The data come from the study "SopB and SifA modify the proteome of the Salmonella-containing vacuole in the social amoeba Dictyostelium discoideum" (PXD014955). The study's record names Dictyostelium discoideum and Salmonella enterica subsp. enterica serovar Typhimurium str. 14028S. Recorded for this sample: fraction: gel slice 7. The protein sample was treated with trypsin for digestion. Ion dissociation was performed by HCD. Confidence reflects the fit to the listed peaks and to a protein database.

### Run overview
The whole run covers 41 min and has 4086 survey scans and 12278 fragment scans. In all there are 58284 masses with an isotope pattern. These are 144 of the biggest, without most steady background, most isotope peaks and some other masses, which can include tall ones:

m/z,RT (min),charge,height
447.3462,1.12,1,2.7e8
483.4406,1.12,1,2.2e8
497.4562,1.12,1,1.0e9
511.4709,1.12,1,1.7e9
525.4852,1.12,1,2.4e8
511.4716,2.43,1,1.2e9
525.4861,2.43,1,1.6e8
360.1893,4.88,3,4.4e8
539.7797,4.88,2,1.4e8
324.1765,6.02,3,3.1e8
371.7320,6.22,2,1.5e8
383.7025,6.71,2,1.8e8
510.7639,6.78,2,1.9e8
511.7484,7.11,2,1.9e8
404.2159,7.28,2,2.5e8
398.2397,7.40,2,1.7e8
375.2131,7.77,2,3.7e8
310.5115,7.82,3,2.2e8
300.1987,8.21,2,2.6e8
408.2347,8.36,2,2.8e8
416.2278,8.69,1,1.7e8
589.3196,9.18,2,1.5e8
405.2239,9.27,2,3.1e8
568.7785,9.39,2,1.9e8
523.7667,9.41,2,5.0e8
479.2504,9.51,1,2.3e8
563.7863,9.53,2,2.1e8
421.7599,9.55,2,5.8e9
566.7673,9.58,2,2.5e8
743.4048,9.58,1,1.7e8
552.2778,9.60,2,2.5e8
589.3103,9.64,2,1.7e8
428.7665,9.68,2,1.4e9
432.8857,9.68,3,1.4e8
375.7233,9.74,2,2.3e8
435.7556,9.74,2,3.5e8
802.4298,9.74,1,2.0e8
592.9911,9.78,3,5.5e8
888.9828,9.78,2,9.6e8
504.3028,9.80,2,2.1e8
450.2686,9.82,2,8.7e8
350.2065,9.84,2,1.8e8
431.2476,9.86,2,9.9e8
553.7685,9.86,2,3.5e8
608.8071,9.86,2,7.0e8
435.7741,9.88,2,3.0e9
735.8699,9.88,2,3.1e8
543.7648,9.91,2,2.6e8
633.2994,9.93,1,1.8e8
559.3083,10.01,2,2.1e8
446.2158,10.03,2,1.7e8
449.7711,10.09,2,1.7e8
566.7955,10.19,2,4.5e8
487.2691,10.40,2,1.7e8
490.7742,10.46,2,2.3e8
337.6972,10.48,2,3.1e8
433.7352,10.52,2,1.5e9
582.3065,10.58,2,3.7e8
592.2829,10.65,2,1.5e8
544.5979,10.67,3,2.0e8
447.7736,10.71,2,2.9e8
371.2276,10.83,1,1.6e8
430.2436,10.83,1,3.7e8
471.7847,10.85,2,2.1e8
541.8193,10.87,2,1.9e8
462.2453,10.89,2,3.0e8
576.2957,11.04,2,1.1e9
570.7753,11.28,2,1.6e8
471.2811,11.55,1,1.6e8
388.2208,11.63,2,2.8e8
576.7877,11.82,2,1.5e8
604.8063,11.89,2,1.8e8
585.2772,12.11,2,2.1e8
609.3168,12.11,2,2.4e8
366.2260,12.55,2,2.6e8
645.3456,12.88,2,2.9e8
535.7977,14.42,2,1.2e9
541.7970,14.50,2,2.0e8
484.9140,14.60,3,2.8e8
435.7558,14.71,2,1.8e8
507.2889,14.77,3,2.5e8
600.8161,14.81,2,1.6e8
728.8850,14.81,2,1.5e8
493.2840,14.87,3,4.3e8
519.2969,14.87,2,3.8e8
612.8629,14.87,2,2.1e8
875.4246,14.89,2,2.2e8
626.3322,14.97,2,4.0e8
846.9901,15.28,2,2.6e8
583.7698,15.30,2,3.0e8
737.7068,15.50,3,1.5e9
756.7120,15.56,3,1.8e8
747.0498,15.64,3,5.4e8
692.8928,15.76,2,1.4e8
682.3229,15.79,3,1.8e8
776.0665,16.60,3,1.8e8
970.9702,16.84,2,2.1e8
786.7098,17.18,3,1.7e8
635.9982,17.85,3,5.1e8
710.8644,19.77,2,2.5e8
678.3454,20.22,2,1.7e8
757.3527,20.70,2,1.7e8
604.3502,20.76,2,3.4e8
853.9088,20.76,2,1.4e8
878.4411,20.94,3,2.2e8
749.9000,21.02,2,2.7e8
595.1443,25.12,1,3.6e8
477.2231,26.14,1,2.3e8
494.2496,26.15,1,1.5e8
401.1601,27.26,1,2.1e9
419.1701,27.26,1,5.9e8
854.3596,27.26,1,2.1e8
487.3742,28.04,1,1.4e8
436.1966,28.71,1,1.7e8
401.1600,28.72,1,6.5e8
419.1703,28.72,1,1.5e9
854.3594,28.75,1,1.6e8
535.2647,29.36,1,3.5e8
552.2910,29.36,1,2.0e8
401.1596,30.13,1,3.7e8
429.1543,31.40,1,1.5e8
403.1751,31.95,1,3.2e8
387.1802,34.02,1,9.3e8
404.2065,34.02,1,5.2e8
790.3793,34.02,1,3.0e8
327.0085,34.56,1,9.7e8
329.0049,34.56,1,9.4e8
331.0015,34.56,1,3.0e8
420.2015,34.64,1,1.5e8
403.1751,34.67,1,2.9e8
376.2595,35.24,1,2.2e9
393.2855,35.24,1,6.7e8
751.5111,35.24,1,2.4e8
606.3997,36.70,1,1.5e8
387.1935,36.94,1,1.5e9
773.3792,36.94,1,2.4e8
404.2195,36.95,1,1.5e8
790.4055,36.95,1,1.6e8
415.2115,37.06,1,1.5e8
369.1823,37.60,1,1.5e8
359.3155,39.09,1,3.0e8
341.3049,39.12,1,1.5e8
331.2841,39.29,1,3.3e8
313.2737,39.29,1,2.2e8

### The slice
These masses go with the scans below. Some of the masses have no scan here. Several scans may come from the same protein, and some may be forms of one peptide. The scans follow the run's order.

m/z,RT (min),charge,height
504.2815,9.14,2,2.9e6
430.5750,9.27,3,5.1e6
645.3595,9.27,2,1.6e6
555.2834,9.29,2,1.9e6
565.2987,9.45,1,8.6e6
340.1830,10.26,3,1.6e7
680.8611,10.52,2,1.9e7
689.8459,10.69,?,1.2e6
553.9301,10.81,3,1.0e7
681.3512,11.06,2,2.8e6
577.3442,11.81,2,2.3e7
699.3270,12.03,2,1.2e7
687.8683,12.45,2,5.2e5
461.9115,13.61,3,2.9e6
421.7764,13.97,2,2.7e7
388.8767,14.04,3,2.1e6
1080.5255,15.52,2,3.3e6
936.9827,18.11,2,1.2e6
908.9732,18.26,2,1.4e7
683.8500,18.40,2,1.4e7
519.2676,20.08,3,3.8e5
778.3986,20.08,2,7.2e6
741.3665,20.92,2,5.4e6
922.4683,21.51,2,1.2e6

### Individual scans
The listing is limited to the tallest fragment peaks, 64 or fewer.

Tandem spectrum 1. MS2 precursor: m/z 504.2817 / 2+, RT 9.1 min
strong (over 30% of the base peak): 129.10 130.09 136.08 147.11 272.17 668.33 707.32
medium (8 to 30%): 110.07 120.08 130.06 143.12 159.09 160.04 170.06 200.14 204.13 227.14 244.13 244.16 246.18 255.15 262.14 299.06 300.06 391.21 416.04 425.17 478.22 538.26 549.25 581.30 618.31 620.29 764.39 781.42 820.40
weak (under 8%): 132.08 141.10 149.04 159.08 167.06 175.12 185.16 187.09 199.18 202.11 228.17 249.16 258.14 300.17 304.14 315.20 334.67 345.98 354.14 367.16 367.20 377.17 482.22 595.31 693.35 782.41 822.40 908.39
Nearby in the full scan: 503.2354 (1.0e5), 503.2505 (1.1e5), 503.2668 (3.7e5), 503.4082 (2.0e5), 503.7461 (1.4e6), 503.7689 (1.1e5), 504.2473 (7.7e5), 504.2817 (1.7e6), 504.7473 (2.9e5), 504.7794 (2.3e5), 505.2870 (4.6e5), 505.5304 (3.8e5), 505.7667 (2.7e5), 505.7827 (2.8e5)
Rank 1: [Formyl]-VVISHEAPK (0.80)
Assignments: 147.11 y1, 244.16 y2, 315.20 y3, 581.30 y5, 668.33 y6, 334.67 y6++, 781.42 y7, 391.21 y7++, 227.14 b2, 693.35 b6, 764.39 b7, 129.10 y1-H2O, 130.09 y1-NH3, 354.14 int. SHE, 425.17 int. SHEA, 110.07 H immonium

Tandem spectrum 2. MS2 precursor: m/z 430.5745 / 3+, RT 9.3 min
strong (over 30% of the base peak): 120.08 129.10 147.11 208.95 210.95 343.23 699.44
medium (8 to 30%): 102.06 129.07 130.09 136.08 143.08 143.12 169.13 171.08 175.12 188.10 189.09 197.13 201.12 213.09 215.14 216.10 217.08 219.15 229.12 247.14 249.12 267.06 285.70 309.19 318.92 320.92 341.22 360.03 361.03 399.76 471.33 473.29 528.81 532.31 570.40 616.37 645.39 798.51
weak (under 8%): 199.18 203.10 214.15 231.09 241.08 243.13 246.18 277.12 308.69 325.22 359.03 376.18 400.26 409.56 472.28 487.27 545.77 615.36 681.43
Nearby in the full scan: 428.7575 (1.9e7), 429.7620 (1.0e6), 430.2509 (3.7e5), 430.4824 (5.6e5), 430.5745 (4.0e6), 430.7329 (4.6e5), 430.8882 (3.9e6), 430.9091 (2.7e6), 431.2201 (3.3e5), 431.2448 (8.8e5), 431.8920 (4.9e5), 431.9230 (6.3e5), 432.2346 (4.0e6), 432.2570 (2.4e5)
Rank 1: NTEFVEVKPVK (0.99)
Assignments: 147.11 y1, 246.18 y2, 343.23 y3, 471.33 y4, 570.40 y5, 285.70 y5++, 699.44 y6, 798.51 y7, 399.76 y7++, 473.29 y8++, 216.10 b2, 129.10 y1-H2O, 130.09 y1-NH3, 325.22 y3-H2O, 681.43 y6-H2O, 341.22 y6-H2O++, 528.81 y9-H2O++, 188.10 a2, 376.18 int. EFV, 102.06 E immonium, 120.08 F immonium

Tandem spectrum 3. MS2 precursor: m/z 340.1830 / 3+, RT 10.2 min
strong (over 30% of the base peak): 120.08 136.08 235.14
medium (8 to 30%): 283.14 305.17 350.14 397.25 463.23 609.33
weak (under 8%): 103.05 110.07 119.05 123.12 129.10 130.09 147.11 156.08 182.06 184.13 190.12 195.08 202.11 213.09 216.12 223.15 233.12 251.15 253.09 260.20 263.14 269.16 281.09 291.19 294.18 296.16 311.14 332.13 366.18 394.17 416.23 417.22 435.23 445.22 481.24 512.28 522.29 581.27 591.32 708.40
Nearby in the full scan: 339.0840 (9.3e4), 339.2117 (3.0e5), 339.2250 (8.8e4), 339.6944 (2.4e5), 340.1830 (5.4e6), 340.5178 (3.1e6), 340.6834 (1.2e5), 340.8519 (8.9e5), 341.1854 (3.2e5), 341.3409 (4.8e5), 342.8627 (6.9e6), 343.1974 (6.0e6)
Rank 1: FYVPDHLK (0.98)
Assignments: 147.11 y1, 260.20 y2, 397.25 y3, 512.28 y4, 609.33 y5, 305.17 y5++, 708.40 y6, 311.14 b2, 129.10 y1-H2O, 130.09 y1-NH3, 591.32 y5-H2O, 296.16 y5-H2O++, 283.14 a2, 213.09 int. PD, 223.15 int. HL-CO, 235.14 int. YV-CO, 251.15 int. HL, 253.09 int. DH, 263.14 int. YV, 350.14 int. PDH, 366.18 int. DHL, 463.23 int. PDHL, 110.07 H immonium, 120.08 F immonium, 136.08 Y immonium

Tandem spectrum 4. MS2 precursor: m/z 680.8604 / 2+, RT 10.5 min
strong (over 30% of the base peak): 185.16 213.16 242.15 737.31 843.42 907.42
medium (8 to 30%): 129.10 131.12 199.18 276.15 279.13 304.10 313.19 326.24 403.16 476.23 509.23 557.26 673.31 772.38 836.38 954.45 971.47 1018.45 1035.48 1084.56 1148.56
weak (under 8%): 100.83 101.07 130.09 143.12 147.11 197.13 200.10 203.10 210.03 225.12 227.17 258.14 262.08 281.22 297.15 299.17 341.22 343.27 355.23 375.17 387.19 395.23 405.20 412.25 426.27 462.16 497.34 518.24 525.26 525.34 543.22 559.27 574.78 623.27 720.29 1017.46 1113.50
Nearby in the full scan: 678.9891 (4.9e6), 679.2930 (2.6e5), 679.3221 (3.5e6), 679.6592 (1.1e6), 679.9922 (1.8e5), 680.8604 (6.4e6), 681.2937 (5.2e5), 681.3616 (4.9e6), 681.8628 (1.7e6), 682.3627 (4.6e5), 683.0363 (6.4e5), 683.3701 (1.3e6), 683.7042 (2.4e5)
Rank 1: VLLQAVNM[Oxidation]AEEK (0.99)
Assignments: 147.11 y1, 276.15 y2, 405.20 y3, 476.23 y4, 623.27 y5, 737.31 y6, 836.38 y7, 907.42 y8, 1035.48 y9, 518.24 y9++, 1148.56 y10, 574.78 y10++, 213.16 b2, 326.24 b3, 525.34 b5, 129.10 y1-H2O, 130.09 y1-NH3, 258.14 y2-H2O, 387.19 y3-H2O, 559.27 y5-CH4SO, 673.31 y6-CH4SO, 720.29 y6-NH3, 772.38 y7-CH4SO, 843.42 y8-CH4SO, 971.47 y9-CH4SO, 1017.46 y9-H2O, 1018.45 y9-NH3, 509.23 y9-H2O++, 1084.56 y10-CH4SO, 185.16 a2, 497.34 a5, 199.18 int. LL-CO, 200.10 int. QA, 227.17 int. LL, 242.15 int. LQ, 262.08 int. NM[Oxidation], 299.17 int. QAV, 313.19 int. LQA, 355.23 int. LLQ, 412.25 int. LQAV, 426.27 int. LLQA, 462.16 int. NM[Oxidation]AE, 101.07 Q immonium

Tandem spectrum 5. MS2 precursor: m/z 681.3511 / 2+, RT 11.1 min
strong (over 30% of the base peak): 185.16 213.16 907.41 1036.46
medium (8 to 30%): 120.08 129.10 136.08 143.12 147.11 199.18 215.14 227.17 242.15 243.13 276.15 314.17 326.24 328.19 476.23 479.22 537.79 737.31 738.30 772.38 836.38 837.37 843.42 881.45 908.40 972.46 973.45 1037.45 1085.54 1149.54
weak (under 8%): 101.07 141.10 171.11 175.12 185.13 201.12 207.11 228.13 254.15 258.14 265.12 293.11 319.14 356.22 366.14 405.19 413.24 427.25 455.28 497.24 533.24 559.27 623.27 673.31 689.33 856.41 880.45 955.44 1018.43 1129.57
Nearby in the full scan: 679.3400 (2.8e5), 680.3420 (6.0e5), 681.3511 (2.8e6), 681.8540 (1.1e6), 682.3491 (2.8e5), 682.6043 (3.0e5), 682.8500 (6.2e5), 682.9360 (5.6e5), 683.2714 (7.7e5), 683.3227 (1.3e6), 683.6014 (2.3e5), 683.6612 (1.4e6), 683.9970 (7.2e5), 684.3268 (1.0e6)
Relative to scan 4, the neutral mass is about 0.98 Da heavier. Shared peaks include that scan's y1, y2, y3, y4, y5, y6, y7 and y8. Moved by the same mass: scan 4's y9 to 1036.46, y10 to 1149.54.
Rank 1: VLLQ[Deamidated]AVNM[Oxidation]AEEK (0.99)
Assignments: 147.11 y1, 276.15 y2, 405.19 y3, 476.23 y4, 623.27 y5, 737.31 y6, 836.38 y7, 907.41 y8, 1036.46 y9, 1149.54 y10, 213.16 b2, 326.24 b3, 455.28 b4, 129.10 y1-H2O, 258.14 y2-H2O, 559.27 y5-CH4SO, 673.31 y6-CH4SO, 772.38 y7-CH4SO, 843.42 y8-CH4SO, 972.46 y9-CH4SO, 1085.54 y10-CH4SO, 185.16 a2, 143.12 int. AV-CO, 171.11 int. AV, 199.18 int. LL-CO, 215.14 int. LQ[Deamidated]-CO, 227.17 int. LL, 243.13 int. LQ[Deamidated], 314.17 int. LQ[Deamidated]A, 356.22 int. LLQ[Deamidated], 413.24 int. LQ[Deamidated]AV, 427.25 int. LLQ[Deamidated]A

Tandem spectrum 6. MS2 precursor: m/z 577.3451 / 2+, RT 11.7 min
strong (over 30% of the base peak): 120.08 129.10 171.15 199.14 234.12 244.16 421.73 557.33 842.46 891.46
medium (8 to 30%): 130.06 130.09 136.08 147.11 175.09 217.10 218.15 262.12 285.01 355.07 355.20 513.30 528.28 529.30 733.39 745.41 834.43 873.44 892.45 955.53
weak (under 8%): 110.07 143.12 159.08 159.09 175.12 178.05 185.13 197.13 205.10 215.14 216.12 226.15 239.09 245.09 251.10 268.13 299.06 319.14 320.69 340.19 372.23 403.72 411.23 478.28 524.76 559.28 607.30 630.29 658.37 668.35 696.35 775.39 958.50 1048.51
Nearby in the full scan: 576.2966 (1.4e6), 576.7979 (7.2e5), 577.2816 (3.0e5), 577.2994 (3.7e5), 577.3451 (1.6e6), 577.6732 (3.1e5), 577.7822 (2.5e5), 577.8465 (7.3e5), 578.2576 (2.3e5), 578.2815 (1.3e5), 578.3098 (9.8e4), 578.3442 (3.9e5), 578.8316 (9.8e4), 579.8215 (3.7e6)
Rank 1: VVIPSTPIEAK (0.99)
Assignments: 147.11 y1, 218.15 y2, 557.33 y5, 658.37 y6, 745.41 y7, 842.46 y8, 421.73 y8++, 478.28 y9++, 199.14 b2, 129.10 y1-H2O, 130.09 y1-NH3, 320.69 y6-H2O++, 171.15 a2, 340.19 int. PIE, 411.23 int. PIEA

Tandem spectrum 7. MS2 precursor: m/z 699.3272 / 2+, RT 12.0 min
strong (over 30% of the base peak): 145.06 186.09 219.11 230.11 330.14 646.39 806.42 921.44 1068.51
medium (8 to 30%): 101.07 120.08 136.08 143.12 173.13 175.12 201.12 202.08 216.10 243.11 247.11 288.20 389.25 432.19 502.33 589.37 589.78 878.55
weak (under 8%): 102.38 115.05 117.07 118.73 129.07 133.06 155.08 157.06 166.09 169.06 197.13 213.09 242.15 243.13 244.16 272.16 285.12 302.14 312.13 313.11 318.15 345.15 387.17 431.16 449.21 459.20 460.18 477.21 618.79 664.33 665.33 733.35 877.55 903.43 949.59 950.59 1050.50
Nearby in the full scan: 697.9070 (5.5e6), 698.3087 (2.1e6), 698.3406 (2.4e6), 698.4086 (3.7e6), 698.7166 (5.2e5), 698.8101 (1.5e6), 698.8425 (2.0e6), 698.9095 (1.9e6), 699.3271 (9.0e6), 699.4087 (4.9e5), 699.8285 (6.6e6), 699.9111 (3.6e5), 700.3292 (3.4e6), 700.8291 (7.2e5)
Rank 1: SGGQFDC[Carbamidomethyl]GSLTIR (0.99)
Assignments: 175.12 y1, 288.20 y2, 389.25 y3, 502.33 y4, 589.37 y5, 646.39 y6, 806.42 y7, 921.44 y8, 1068.51 y9, 145.06 b2, 202.08 b3, 330.14 b4, 477.21 b5, 903.43 y8-H2O, 1050.50 y9-H2O, 589.78 y10-H2O++, 618.79 y11-NH3++, 312.13 b4-H2O, 313.11 b4-NH3, 459.20 b5-H2O, 460.18 b5-NH3, 117.07 a2, 302.14 a4, 449.21 a5, 115.05 int. GG, 173.13 int. SL-CO, 186.09 int. GQ, 201.12 int. SL, 243.11 int. GGQ, 101.07 Q immonium, 120.08 F immonium

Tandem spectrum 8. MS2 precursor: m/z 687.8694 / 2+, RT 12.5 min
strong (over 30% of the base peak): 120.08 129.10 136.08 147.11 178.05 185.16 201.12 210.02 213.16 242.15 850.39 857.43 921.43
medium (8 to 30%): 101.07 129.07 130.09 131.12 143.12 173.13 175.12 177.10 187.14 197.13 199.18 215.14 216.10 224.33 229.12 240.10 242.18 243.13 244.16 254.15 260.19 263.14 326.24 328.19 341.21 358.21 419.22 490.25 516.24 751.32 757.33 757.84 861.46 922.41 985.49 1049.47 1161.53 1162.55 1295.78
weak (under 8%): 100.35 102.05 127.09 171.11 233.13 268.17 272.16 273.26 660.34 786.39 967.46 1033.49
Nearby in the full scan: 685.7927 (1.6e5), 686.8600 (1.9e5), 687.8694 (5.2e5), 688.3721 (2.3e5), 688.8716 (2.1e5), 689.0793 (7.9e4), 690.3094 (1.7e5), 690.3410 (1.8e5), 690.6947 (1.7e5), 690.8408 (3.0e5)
Relative to scan 4, the neutral mass is about 14.02 Da heavier. The peaks in common include that scan's b2, b3 and y1. Shifted by that mass: that scan's y3 to 419.22, y4 to 490.25, y6 to 751.32, y7 to 850.39, y8 to 921.43.
Rank 1: VLLQAVNM[Oxidation]AEE[Methyl]K (0.85)
Assignments: 147.11 y1, 419.22 y3, 490.25 y4, 751.32 y6, 850.39 y7, 921.43 y8, 1049.47 y9, 1162.55 y10, 213.16 b2, 326.24 b3, 129.10 y1-H2O, 130.09 y1-NH3, 272.16 y2-H2O, 786.39 y7-CH4SO, 857.43 y8-CH4SO, 985.49 y9-CH4SO, 516.24 y9-H2O++, 185.16 a2, 101.07 Q immonium, 102.05 E immonium

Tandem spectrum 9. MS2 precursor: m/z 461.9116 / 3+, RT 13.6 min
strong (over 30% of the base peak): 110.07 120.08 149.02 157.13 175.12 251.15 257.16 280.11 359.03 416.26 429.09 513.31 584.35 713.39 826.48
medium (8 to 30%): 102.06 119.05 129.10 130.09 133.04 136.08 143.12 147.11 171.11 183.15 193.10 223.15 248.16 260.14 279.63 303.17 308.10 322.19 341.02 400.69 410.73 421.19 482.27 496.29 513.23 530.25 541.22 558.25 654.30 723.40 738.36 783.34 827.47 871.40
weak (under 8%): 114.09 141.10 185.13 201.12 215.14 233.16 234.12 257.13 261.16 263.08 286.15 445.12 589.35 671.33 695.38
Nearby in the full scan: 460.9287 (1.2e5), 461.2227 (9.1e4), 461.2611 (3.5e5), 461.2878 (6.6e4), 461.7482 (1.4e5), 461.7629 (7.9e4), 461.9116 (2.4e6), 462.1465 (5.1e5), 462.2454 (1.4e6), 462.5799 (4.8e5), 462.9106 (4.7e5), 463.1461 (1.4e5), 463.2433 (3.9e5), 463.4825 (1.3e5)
Rank 1: C[Carbamidomethyl]FLHLEAPIQR (0.99)
Assignments: 175.12 y1, 303.17 y2, 416.26 y3, 513.31 y4, 257.16 y4++, 584.35 y5, 713.39 y6, 826.48 y7, 482.27 y8++, 308.10 b2, 421.19 b3, 558.25 b4, 279.63 b4++, 671.33 b5, 400.69 b6++, 871.40 b7, 286.15 y2-NH3, 496.29 y4-NH3, 695.38 y6-H2O, 133.04 a1, 280.11 a2, 530.25 a4, 223.15 int. LH-CO, 233.16 int. FL-CO, 251.15 int. LH, 261.16 int. FL, 102.06 E immonium, 110.07 H immonium, 120.08 F immonium

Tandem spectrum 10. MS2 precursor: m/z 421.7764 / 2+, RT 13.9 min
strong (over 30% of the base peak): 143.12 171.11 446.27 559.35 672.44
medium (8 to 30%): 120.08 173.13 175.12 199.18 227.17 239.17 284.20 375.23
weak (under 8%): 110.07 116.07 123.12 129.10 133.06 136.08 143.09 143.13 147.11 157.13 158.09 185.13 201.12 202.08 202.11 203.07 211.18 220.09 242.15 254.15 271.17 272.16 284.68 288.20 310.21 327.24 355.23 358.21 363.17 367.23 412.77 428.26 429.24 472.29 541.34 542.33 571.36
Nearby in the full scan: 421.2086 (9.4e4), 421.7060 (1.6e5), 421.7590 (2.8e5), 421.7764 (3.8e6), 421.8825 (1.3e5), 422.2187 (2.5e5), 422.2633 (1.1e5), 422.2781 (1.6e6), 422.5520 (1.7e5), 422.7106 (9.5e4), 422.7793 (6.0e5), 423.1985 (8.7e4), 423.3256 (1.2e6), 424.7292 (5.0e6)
Rank 1: GLLLASIR (0.99)
Assignments: 175.12 y1, 288.20 y2, 375.23 y3, 446.27 y4, 559.35 y5, 672.44 y6, 171.11 b2, 284.20 b3, 158.09 y1-NH3, 271.17 y2-NH3, 358.21 y3-NH3, 428.26 y4-H2O, 429.24 y4-NH3, 541.34 y5-H2O, 542.33 y5-NH3, 143.12 a2, 412.77 precursor-H2O++, 157.13 int. LA-CO, 173.13 int. SI-CO, 185.13 int. LA, 199.18 int. LL-CO, 201.12 int. SI, 227.17 int. LL, 254.15 int. LAS-H2O, 272.16 int. LAS

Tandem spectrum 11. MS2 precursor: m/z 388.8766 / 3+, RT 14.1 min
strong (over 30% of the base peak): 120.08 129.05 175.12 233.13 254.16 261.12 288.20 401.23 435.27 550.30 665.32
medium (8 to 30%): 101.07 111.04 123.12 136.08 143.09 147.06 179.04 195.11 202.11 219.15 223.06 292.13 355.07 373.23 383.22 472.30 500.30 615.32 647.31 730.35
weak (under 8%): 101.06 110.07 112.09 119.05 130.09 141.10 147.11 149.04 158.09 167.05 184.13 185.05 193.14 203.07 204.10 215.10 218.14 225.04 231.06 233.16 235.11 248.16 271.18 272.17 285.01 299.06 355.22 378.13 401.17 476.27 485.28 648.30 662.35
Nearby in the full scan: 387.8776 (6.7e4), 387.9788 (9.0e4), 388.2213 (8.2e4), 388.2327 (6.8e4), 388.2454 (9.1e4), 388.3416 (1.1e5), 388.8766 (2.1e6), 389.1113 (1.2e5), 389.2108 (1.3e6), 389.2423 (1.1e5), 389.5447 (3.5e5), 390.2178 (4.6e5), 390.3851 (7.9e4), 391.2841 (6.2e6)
Rank 1: RPFVDDFLR (0.99)
Assignments: 175.12 y1, 288.20 y2, 435.27 y3, 218.14 y3++, 550.30 y4, 665.32 y5, 254.16 b2, 401.23 b3, 500.30 b4, 615.32 b5, 730.35 b6, 158.09 y1-NH3, 271.18 y2-NH3, 647.31 y5-H2O, 383.22 b3-H2O, 373.23 a3, 472.30 a4, 203.07 int. DD-CO, 215.10 int. VD, 231.06 int. DD, 378.13 int. DDF, 112.09 R-NH3 immonium, 120.08 F immonium

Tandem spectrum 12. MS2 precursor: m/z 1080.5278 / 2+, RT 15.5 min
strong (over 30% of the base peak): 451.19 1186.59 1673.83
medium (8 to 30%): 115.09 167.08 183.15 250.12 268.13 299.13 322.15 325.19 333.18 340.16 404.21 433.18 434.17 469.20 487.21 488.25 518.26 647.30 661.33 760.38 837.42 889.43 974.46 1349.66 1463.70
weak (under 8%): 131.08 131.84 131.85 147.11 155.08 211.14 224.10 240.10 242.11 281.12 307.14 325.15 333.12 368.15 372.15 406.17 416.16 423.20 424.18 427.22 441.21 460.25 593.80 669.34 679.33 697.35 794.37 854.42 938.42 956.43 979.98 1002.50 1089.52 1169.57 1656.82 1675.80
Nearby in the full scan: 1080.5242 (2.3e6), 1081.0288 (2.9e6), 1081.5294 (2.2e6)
Rank 1: SGGPSTPINYPSLEIENAGEK (0.99)
Assignments: 147.11 y1, 333.18 y3, 404.21 y4, 518.26 y5, 647.30 y6, 760.38 y7, 889.43 y8, 1002.50 y9, 1186.59 y11, 593.80 y11++, 1349.66 y12, 1463.70 y13, 1673.83 y15, 837.42 y15++, 979.98 y18++, 299.13 b4, 487.21 b6, 697.35 b8, 974.46 b10, 1169.57 y11-NH3, 1656.82 y15-NH3, 281.12 b4-H2O, 368.15 b5-H2O, 469.20 b6-H2O, 679.33 b8-H2O, 794.37 b9-NH3, 155.08 int. GP, 183.15 int. PI-CO, 211.14 int. PI, 224.10 int. GPS-H2O, 242.11 int. GPS, 325.19 int. PIN, 372.15 int. ENAG, 427.22 int. PSLE, 488.25 int. PINY, 669.34 int. PSLEIE

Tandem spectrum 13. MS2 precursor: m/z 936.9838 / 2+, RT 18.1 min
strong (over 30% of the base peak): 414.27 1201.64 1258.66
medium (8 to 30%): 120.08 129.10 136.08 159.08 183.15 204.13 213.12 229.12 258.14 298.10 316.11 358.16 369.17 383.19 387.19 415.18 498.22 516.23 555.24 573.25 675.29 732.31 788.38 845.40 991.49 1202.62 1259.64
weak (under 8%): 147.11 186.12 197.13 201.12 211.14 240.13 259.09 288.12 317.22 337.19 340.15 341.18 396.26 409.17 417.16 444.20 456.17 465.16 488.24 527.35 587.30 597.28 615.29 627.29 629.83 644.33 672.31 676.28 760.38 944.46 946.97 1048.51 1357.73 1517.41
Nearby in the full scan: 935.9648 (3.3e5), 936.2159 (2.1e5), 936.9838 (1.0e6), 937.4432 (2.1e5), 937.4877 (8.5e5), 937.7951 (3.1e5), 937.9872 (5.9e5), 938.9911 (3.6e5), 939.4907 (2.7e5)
Rank 1: SAVEEVPIGD[Carbamidomethyl]YEIPLGK (0.40); alternatively SAVEEVPIGDYE[Carbamidomethyl]IPLGK (0.35)
Assignments (top candidate): 147.11 y1, 204.13 y2, 317.22 y3, 414.27 y4, 527.35 y5, 991.49 y8, 1048.51 y9, 1258.66 y11, 629.83 y11++, 1357.73 y12, 159.08 b2, 258.14 b3, 387.19 b4, 516.23 b5, 615.29 b6, 129.10 y1-H2O, 186.12 y2-H2O, 396.26 y4-H2O, 240.13 b3-H2O, 369.17 b4-H2O, 498.22 b5-H2O, 597.28 b6-H2O, 488.24 a5, 587.30 a6, 183.15 int. PI-CO, 197.13 int. VP, 201.12 int. VE-CO, 211.14 int. PI, 229.12 int. VE, 259.09 int. EE, 340.15 int. VEE-H2O, 358.16 int. VEE, 465.16 int. D[Carbamidomethyl]YE, 732.31 int. PIGD[Carbamidomethyl]YE, 136.08 Y immonium

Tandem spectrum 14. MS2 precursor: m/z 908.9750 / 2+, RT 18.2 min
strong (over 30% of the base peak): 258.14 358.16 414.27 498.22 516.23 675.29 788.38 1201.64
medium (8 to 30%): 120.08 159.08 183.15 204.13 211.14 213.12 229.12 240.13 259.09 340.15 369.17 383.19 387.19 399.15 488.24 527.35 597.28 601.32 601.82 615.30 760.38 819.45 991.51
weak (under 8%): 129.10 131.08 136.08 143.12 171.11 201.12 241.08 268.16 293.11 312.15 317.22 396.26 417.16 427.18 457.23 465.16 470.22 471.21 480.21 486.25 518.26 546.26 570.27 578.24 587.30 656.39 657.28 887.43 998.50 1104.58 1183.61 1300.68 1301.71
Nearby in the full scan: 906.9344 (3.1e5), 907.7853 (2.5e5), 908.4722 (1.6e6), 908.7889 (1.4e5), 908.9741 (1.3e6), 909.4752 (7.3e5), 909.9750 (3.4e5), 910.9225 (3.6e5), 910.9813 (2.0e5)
Rank 1: SAVEEVPIGDYEIPLGK picked at isotope +1 (0.99)
Assignments: 204.13 y2, 317.22 y3, 414.27 y4, 527.35 y5, 656.39 y6, 819.45 y7, 991.51 y9, 1201.64 y11, 601.32 y11++, 159.08 b2, 258.14 b3, 387.19 b4, 516.23 b5, 615.30 b6, 129.10 y1-H2O, 396.26 y4-H2O, 240.13 b3-H2O, 369.17 b4-H2O, 498.22 b5-H2O, 597.28 b6-H2O, 131.08 a2, 488.24 a5, 587.30 a6, 143.12 int. AV-CO, 171.11 int. AV, 183.15 int. PI-CO, 201.12 int. VE-CO, 211.14 int. PI, 229.12 int. VE, 241.08 int. EE-H2O, 259.09 int. EE, 268.16 int. PIG, 293.11 int. YE, 340.15 int. VEE-H2O, 358.16 int. VEE, 383.19 int. PIGD, 457.23 int. VEEV, 465.16 int. GDYE, 546.26 int. PIGDY, 675.29 int. PIGDYE, 136.08 Y immonium, 601.82 y11++ isotope

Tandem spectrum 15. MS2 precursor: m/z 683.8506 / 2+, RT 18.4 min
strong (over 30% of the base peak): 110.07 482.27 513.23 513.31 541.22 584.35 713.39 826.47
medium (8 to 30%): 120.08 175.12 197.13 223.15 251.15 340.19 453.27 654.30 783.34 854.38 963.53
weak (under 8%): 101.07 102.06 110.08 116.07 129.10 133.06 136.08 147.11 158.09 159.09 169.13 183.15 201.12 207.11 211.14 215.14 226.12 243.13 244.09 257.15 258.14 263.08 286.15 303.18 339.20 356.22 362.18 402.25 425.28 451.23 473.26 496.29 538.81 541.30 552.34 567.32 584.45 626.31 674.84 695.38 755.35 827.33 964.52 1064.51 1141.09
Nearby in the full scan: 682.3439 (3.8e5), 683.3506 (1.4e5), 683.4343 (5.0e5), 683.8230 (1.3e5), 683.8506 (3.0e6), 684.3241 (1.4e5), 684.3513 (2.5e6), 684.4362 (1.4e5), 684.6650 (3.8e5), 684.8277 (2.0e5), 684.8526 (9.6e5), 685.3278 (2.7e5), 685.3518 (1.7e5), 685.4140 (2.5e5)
Relative to scan 9, this peptide measures about 17.03 Da lighter. Shared peaks include that scan's y1, y2, y4, y5, y6, y7 and y8++. Moved by the same mass: that scan's b4 to 541.22, b5 to 654.30, b7 to 854.38.
Rank 1: C[Pyro-carbamidomethyl]FLHLEAPIQR (0.75)
Assignments: 175.12 y1, 303.18 y2, 513.31 y4, 584.35 y5, 713.39 y6, 826.47 y7, 963.53 y8, 482.27 y8++, 538.81 y9++, 541.22 b4, 654.30 b5, 783.34 b6, 854.38 b7, 158.09 y1-NH3, 286.15 y2-NH3, 496.29 y4-NH3, 567.32 y5-NH3, 695.38 y6-H2O, 473.26 y8-H2O++, 263.08 a2, 513.23 a4, 626.31 a5, 755.35 a6, 674.84 precursor-H2O++, 183.15 int. PI-CO, 211.14 int. PI, 215.14 int. LE-CO, 223.15 int. LH-CO, 243.13 int. LE, 251.15 int. LH, 339.20 int. PIQ, 451.23 int. HLEA, 101.07 Q immonium, 102.06 E immonium, 110.07 H immonium, 120.08 F immonium

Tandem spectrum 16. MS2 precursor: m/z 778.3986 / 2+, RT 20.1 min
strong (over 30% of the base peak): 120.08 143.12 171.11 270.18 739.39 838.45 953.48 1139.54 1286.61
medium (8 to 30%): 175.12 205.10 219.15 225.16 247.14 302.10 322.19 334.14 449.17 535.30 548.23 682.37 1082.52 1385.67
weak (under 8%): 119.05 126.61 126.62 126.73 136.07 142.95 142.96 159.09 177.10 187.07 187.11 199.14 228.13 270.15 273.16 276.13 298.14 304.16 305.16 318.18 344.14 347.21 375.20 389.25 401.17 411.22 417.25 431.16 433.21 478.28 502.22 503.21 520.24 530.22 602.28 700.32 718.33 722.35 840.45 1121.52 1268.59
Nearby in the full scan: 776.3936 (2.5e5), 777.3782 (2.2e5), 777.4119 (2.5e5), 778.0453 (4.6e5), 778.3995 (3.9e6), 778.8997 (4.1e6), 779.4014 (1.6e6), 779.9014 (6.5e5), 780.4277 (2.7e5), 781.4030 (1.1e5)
Rank 1: AVVFGEDVGFGGVFR (0.99)
Assignments: 175.12 y1, 322.19 y2, 478.28 y4, 535.30 y5, 682.37 y6, 739.39 y7, 838.45 y8, 953.48 y9, 1082.52 y10, 1139.54 y11, 1286.61 y12, 1385.67 y13, 171.11 b2, 270.18 b3, 417.25 b4, 718.33 b7, 305.16 y2-NH3, 722.35 y7-NH3, 411.22 y8-NH3++, 700.32 b7-H2O, 143.12 a2, 389.25 a4, 177.10 int. FG-CO, 187.07 int. GE, 199.14 int. VV, 205.10 int. FG, 219.15 int. VF-CO, 247.14 int. VF, 302.10 int. GED, 304.16 int. VFG, 334.14 int. FGE, 344.14 int. EDV, 401.17 int. GEDV, 433.21 int. VFGE, 449.17 int. FGED, 120.08 F immonium

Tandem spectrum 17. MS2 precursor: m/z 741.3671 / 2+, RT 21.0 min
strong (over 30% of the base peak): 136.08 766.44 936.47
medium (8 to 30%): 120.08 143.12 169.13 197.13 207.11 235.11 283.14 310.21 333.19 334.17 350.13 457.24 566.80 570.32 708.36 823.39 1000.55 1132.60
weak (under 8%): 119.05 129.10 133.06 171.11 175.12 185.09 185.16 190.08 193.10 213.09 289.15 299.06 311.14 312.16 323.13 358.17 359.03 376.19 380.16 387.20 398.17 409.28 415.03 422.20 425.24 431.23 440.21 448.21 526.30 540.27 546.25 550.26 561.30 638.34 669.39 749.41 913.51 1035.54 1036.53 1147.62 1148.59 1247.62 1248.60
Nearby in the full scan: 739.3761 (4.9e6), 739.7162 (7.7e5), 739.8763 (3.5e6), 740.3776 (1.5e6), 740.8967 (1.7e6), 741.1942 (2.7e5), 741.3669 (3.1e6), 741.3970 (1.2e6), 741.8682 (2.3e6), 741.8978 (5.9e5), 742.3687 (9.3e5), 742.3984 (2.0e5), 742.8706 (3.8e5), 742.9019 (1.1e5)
Rank 1: YADPVLDFLDTGR (0.99)
Assignments: 175.12 y1, 333.19 y3, 448.21 y4, 561.30 y5, 708.36 y6, 823.39 y7, 936.47 y8, 1035.54 y9, 1132.60 y10, 566.80 y10++, 1247.62 y11, 235.11 b2, 350.13 b3, 546.25 b5, 207.11 a2, 169.13 int. PV-CO, 185.09 int. DP-CO, 197.13 int. PV, 213.09 int. DP, 310.21 int. PVL, 312.16 int. DPV, 376.19 int. LDF, 425.24 int. DPVL, 120.08 F immonium, 136.08 Y immonium

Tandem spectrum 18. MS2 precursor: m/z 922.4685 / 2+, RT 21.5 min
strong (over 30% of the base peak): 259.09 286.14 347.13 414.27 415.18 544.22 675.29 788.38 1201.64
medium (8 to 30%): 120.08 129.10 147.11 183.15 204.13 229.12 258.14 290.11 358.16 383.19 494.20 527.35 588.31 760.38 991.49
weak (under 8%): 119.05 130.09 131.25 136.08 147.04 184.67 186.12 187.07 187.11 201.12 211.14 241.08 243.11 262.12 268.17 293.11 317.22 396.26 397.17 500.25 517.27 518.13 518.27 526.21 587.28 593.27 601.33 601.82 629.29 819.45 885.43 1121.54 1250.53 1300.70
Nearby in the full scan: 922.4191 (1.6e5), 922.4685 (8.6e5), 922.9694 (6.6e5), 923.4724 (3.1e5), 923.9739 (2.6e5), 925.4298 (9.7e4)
Rank 1: [Formyl]-SAVEEVPIGDYEIPLGK (0.75); alternatively S[Formyl]AVEEVPIGDYEIPLGK (0.10)
Assignments (top candidate): 147.11 y1, 204.13 y2, 317.22 y3, 414.27 y4, 527.35 y5, 819.45 y7, 1201.64 y11, 601.33 y11++, 1300.70 y12, 187.07 b2, 286.14 b3, 415.18 b4, 544.22 b5, 129.10 y1-H2O, 130.09 y1-NH3, 186.12 y2-H2O, 187.11 y2-NH3, 396.26 y4-H2O, 397.17 b4-H2O, 526.21 b5-H2O, 258.14 a3, 183.15 int. PI-CO, 201.12 int. VE-CO, 211.14 int. PI, 229.12 int. VE, 241.08 int. EE-H2O, 259.09 int. EE, 268.17 int. PIG, 293.11 int. YE, 358.16 int. VEE, 383.19 int. PIGD, 675.29 int. PIGDYE, 136.08 Y immonium

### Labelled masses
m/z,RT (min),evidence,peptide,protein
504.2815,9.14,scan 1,[Formyl]-VVISHEAPK (uncertain),"bkdB, if the peptide is right"
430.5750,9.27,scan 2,NTEFVEVKPVK,rpl21
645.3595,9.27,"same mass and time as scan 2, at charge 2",NTEFVEVKPVK,rpl21
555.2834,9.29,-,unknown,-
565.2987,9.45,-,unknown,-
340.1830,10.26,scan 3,FYVPDHLK,bkdB
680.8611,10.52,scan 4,VLLQAVNM[Oxidation]AEEK,bkdB
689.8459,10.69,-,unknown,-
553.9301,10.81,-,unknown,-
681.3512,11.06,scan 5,VLLQ[Deamidated]AVNM[Oxidation]AEEK,bkdB
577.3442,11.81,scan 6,VVIPSTPIEAK,bkdB
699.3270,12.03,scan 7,SGGQFDC[Carbamidomethyl]GSLTIR,bkdB
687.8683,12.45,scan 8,VLLQAVNM[Oxidation]AEE[Methyl]K,bkdB
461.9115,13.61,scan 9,C[Carbamidomethyl]FLHLEAPIQR,bkdB
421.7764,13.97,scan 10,GLLLASIR,bkdB
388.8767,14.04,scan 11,RPFVDDFLR,fcpA
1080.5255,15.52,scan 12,SGGPSTPINYPSLEIENAGEK,bkdB
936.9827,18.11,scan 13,SAVEEVPIGD[Carbamidomethyl]YEIPLGK (only a guess),"bkdB, if the peptide is right"
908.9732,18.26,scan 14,SAVEEVPIGDYEIPLGK picked at isotope +1,bkdB
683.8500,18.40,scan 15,C[Pyro-carbamidomethyl]FLHLEAPIQR (uncertain),"bkdB, if the peptide is right"
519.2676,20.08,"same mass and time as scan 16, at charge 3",AVVFGEDVGFGGVFR,bkdB
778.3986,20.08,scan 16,AVVFGEDVGFGGVFR,bkdB
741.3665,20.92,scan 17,YADPVLDFLDTGR,fcpA
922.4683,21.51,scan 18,[Formyl]-SAVEEVPIGDYEIPLGK (site uncertain),bkdB

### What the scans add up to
- Scans 3, 4, 5, 6, 7, 8, 9, 10, 12, 14, 16 and 18: 9 peptides of 2-oxoisovalerate dehydrogenase subunit beta, mitochondrial (bkdB, Q55FN7). These scans cover residues 26-46, 69-83, 149-161, 190-208, 224-240, 261-272, 327-337 and 352-359 of its 370 residues. Scans 1, 13 and 15 may belong here too.
- Scans 11 and 17: 2 peptides of Probable C-terminal domain small phosphatase (fcpA, Q9XYL0). These scans cover residues 178-186 and 204-216 of its 306 residues.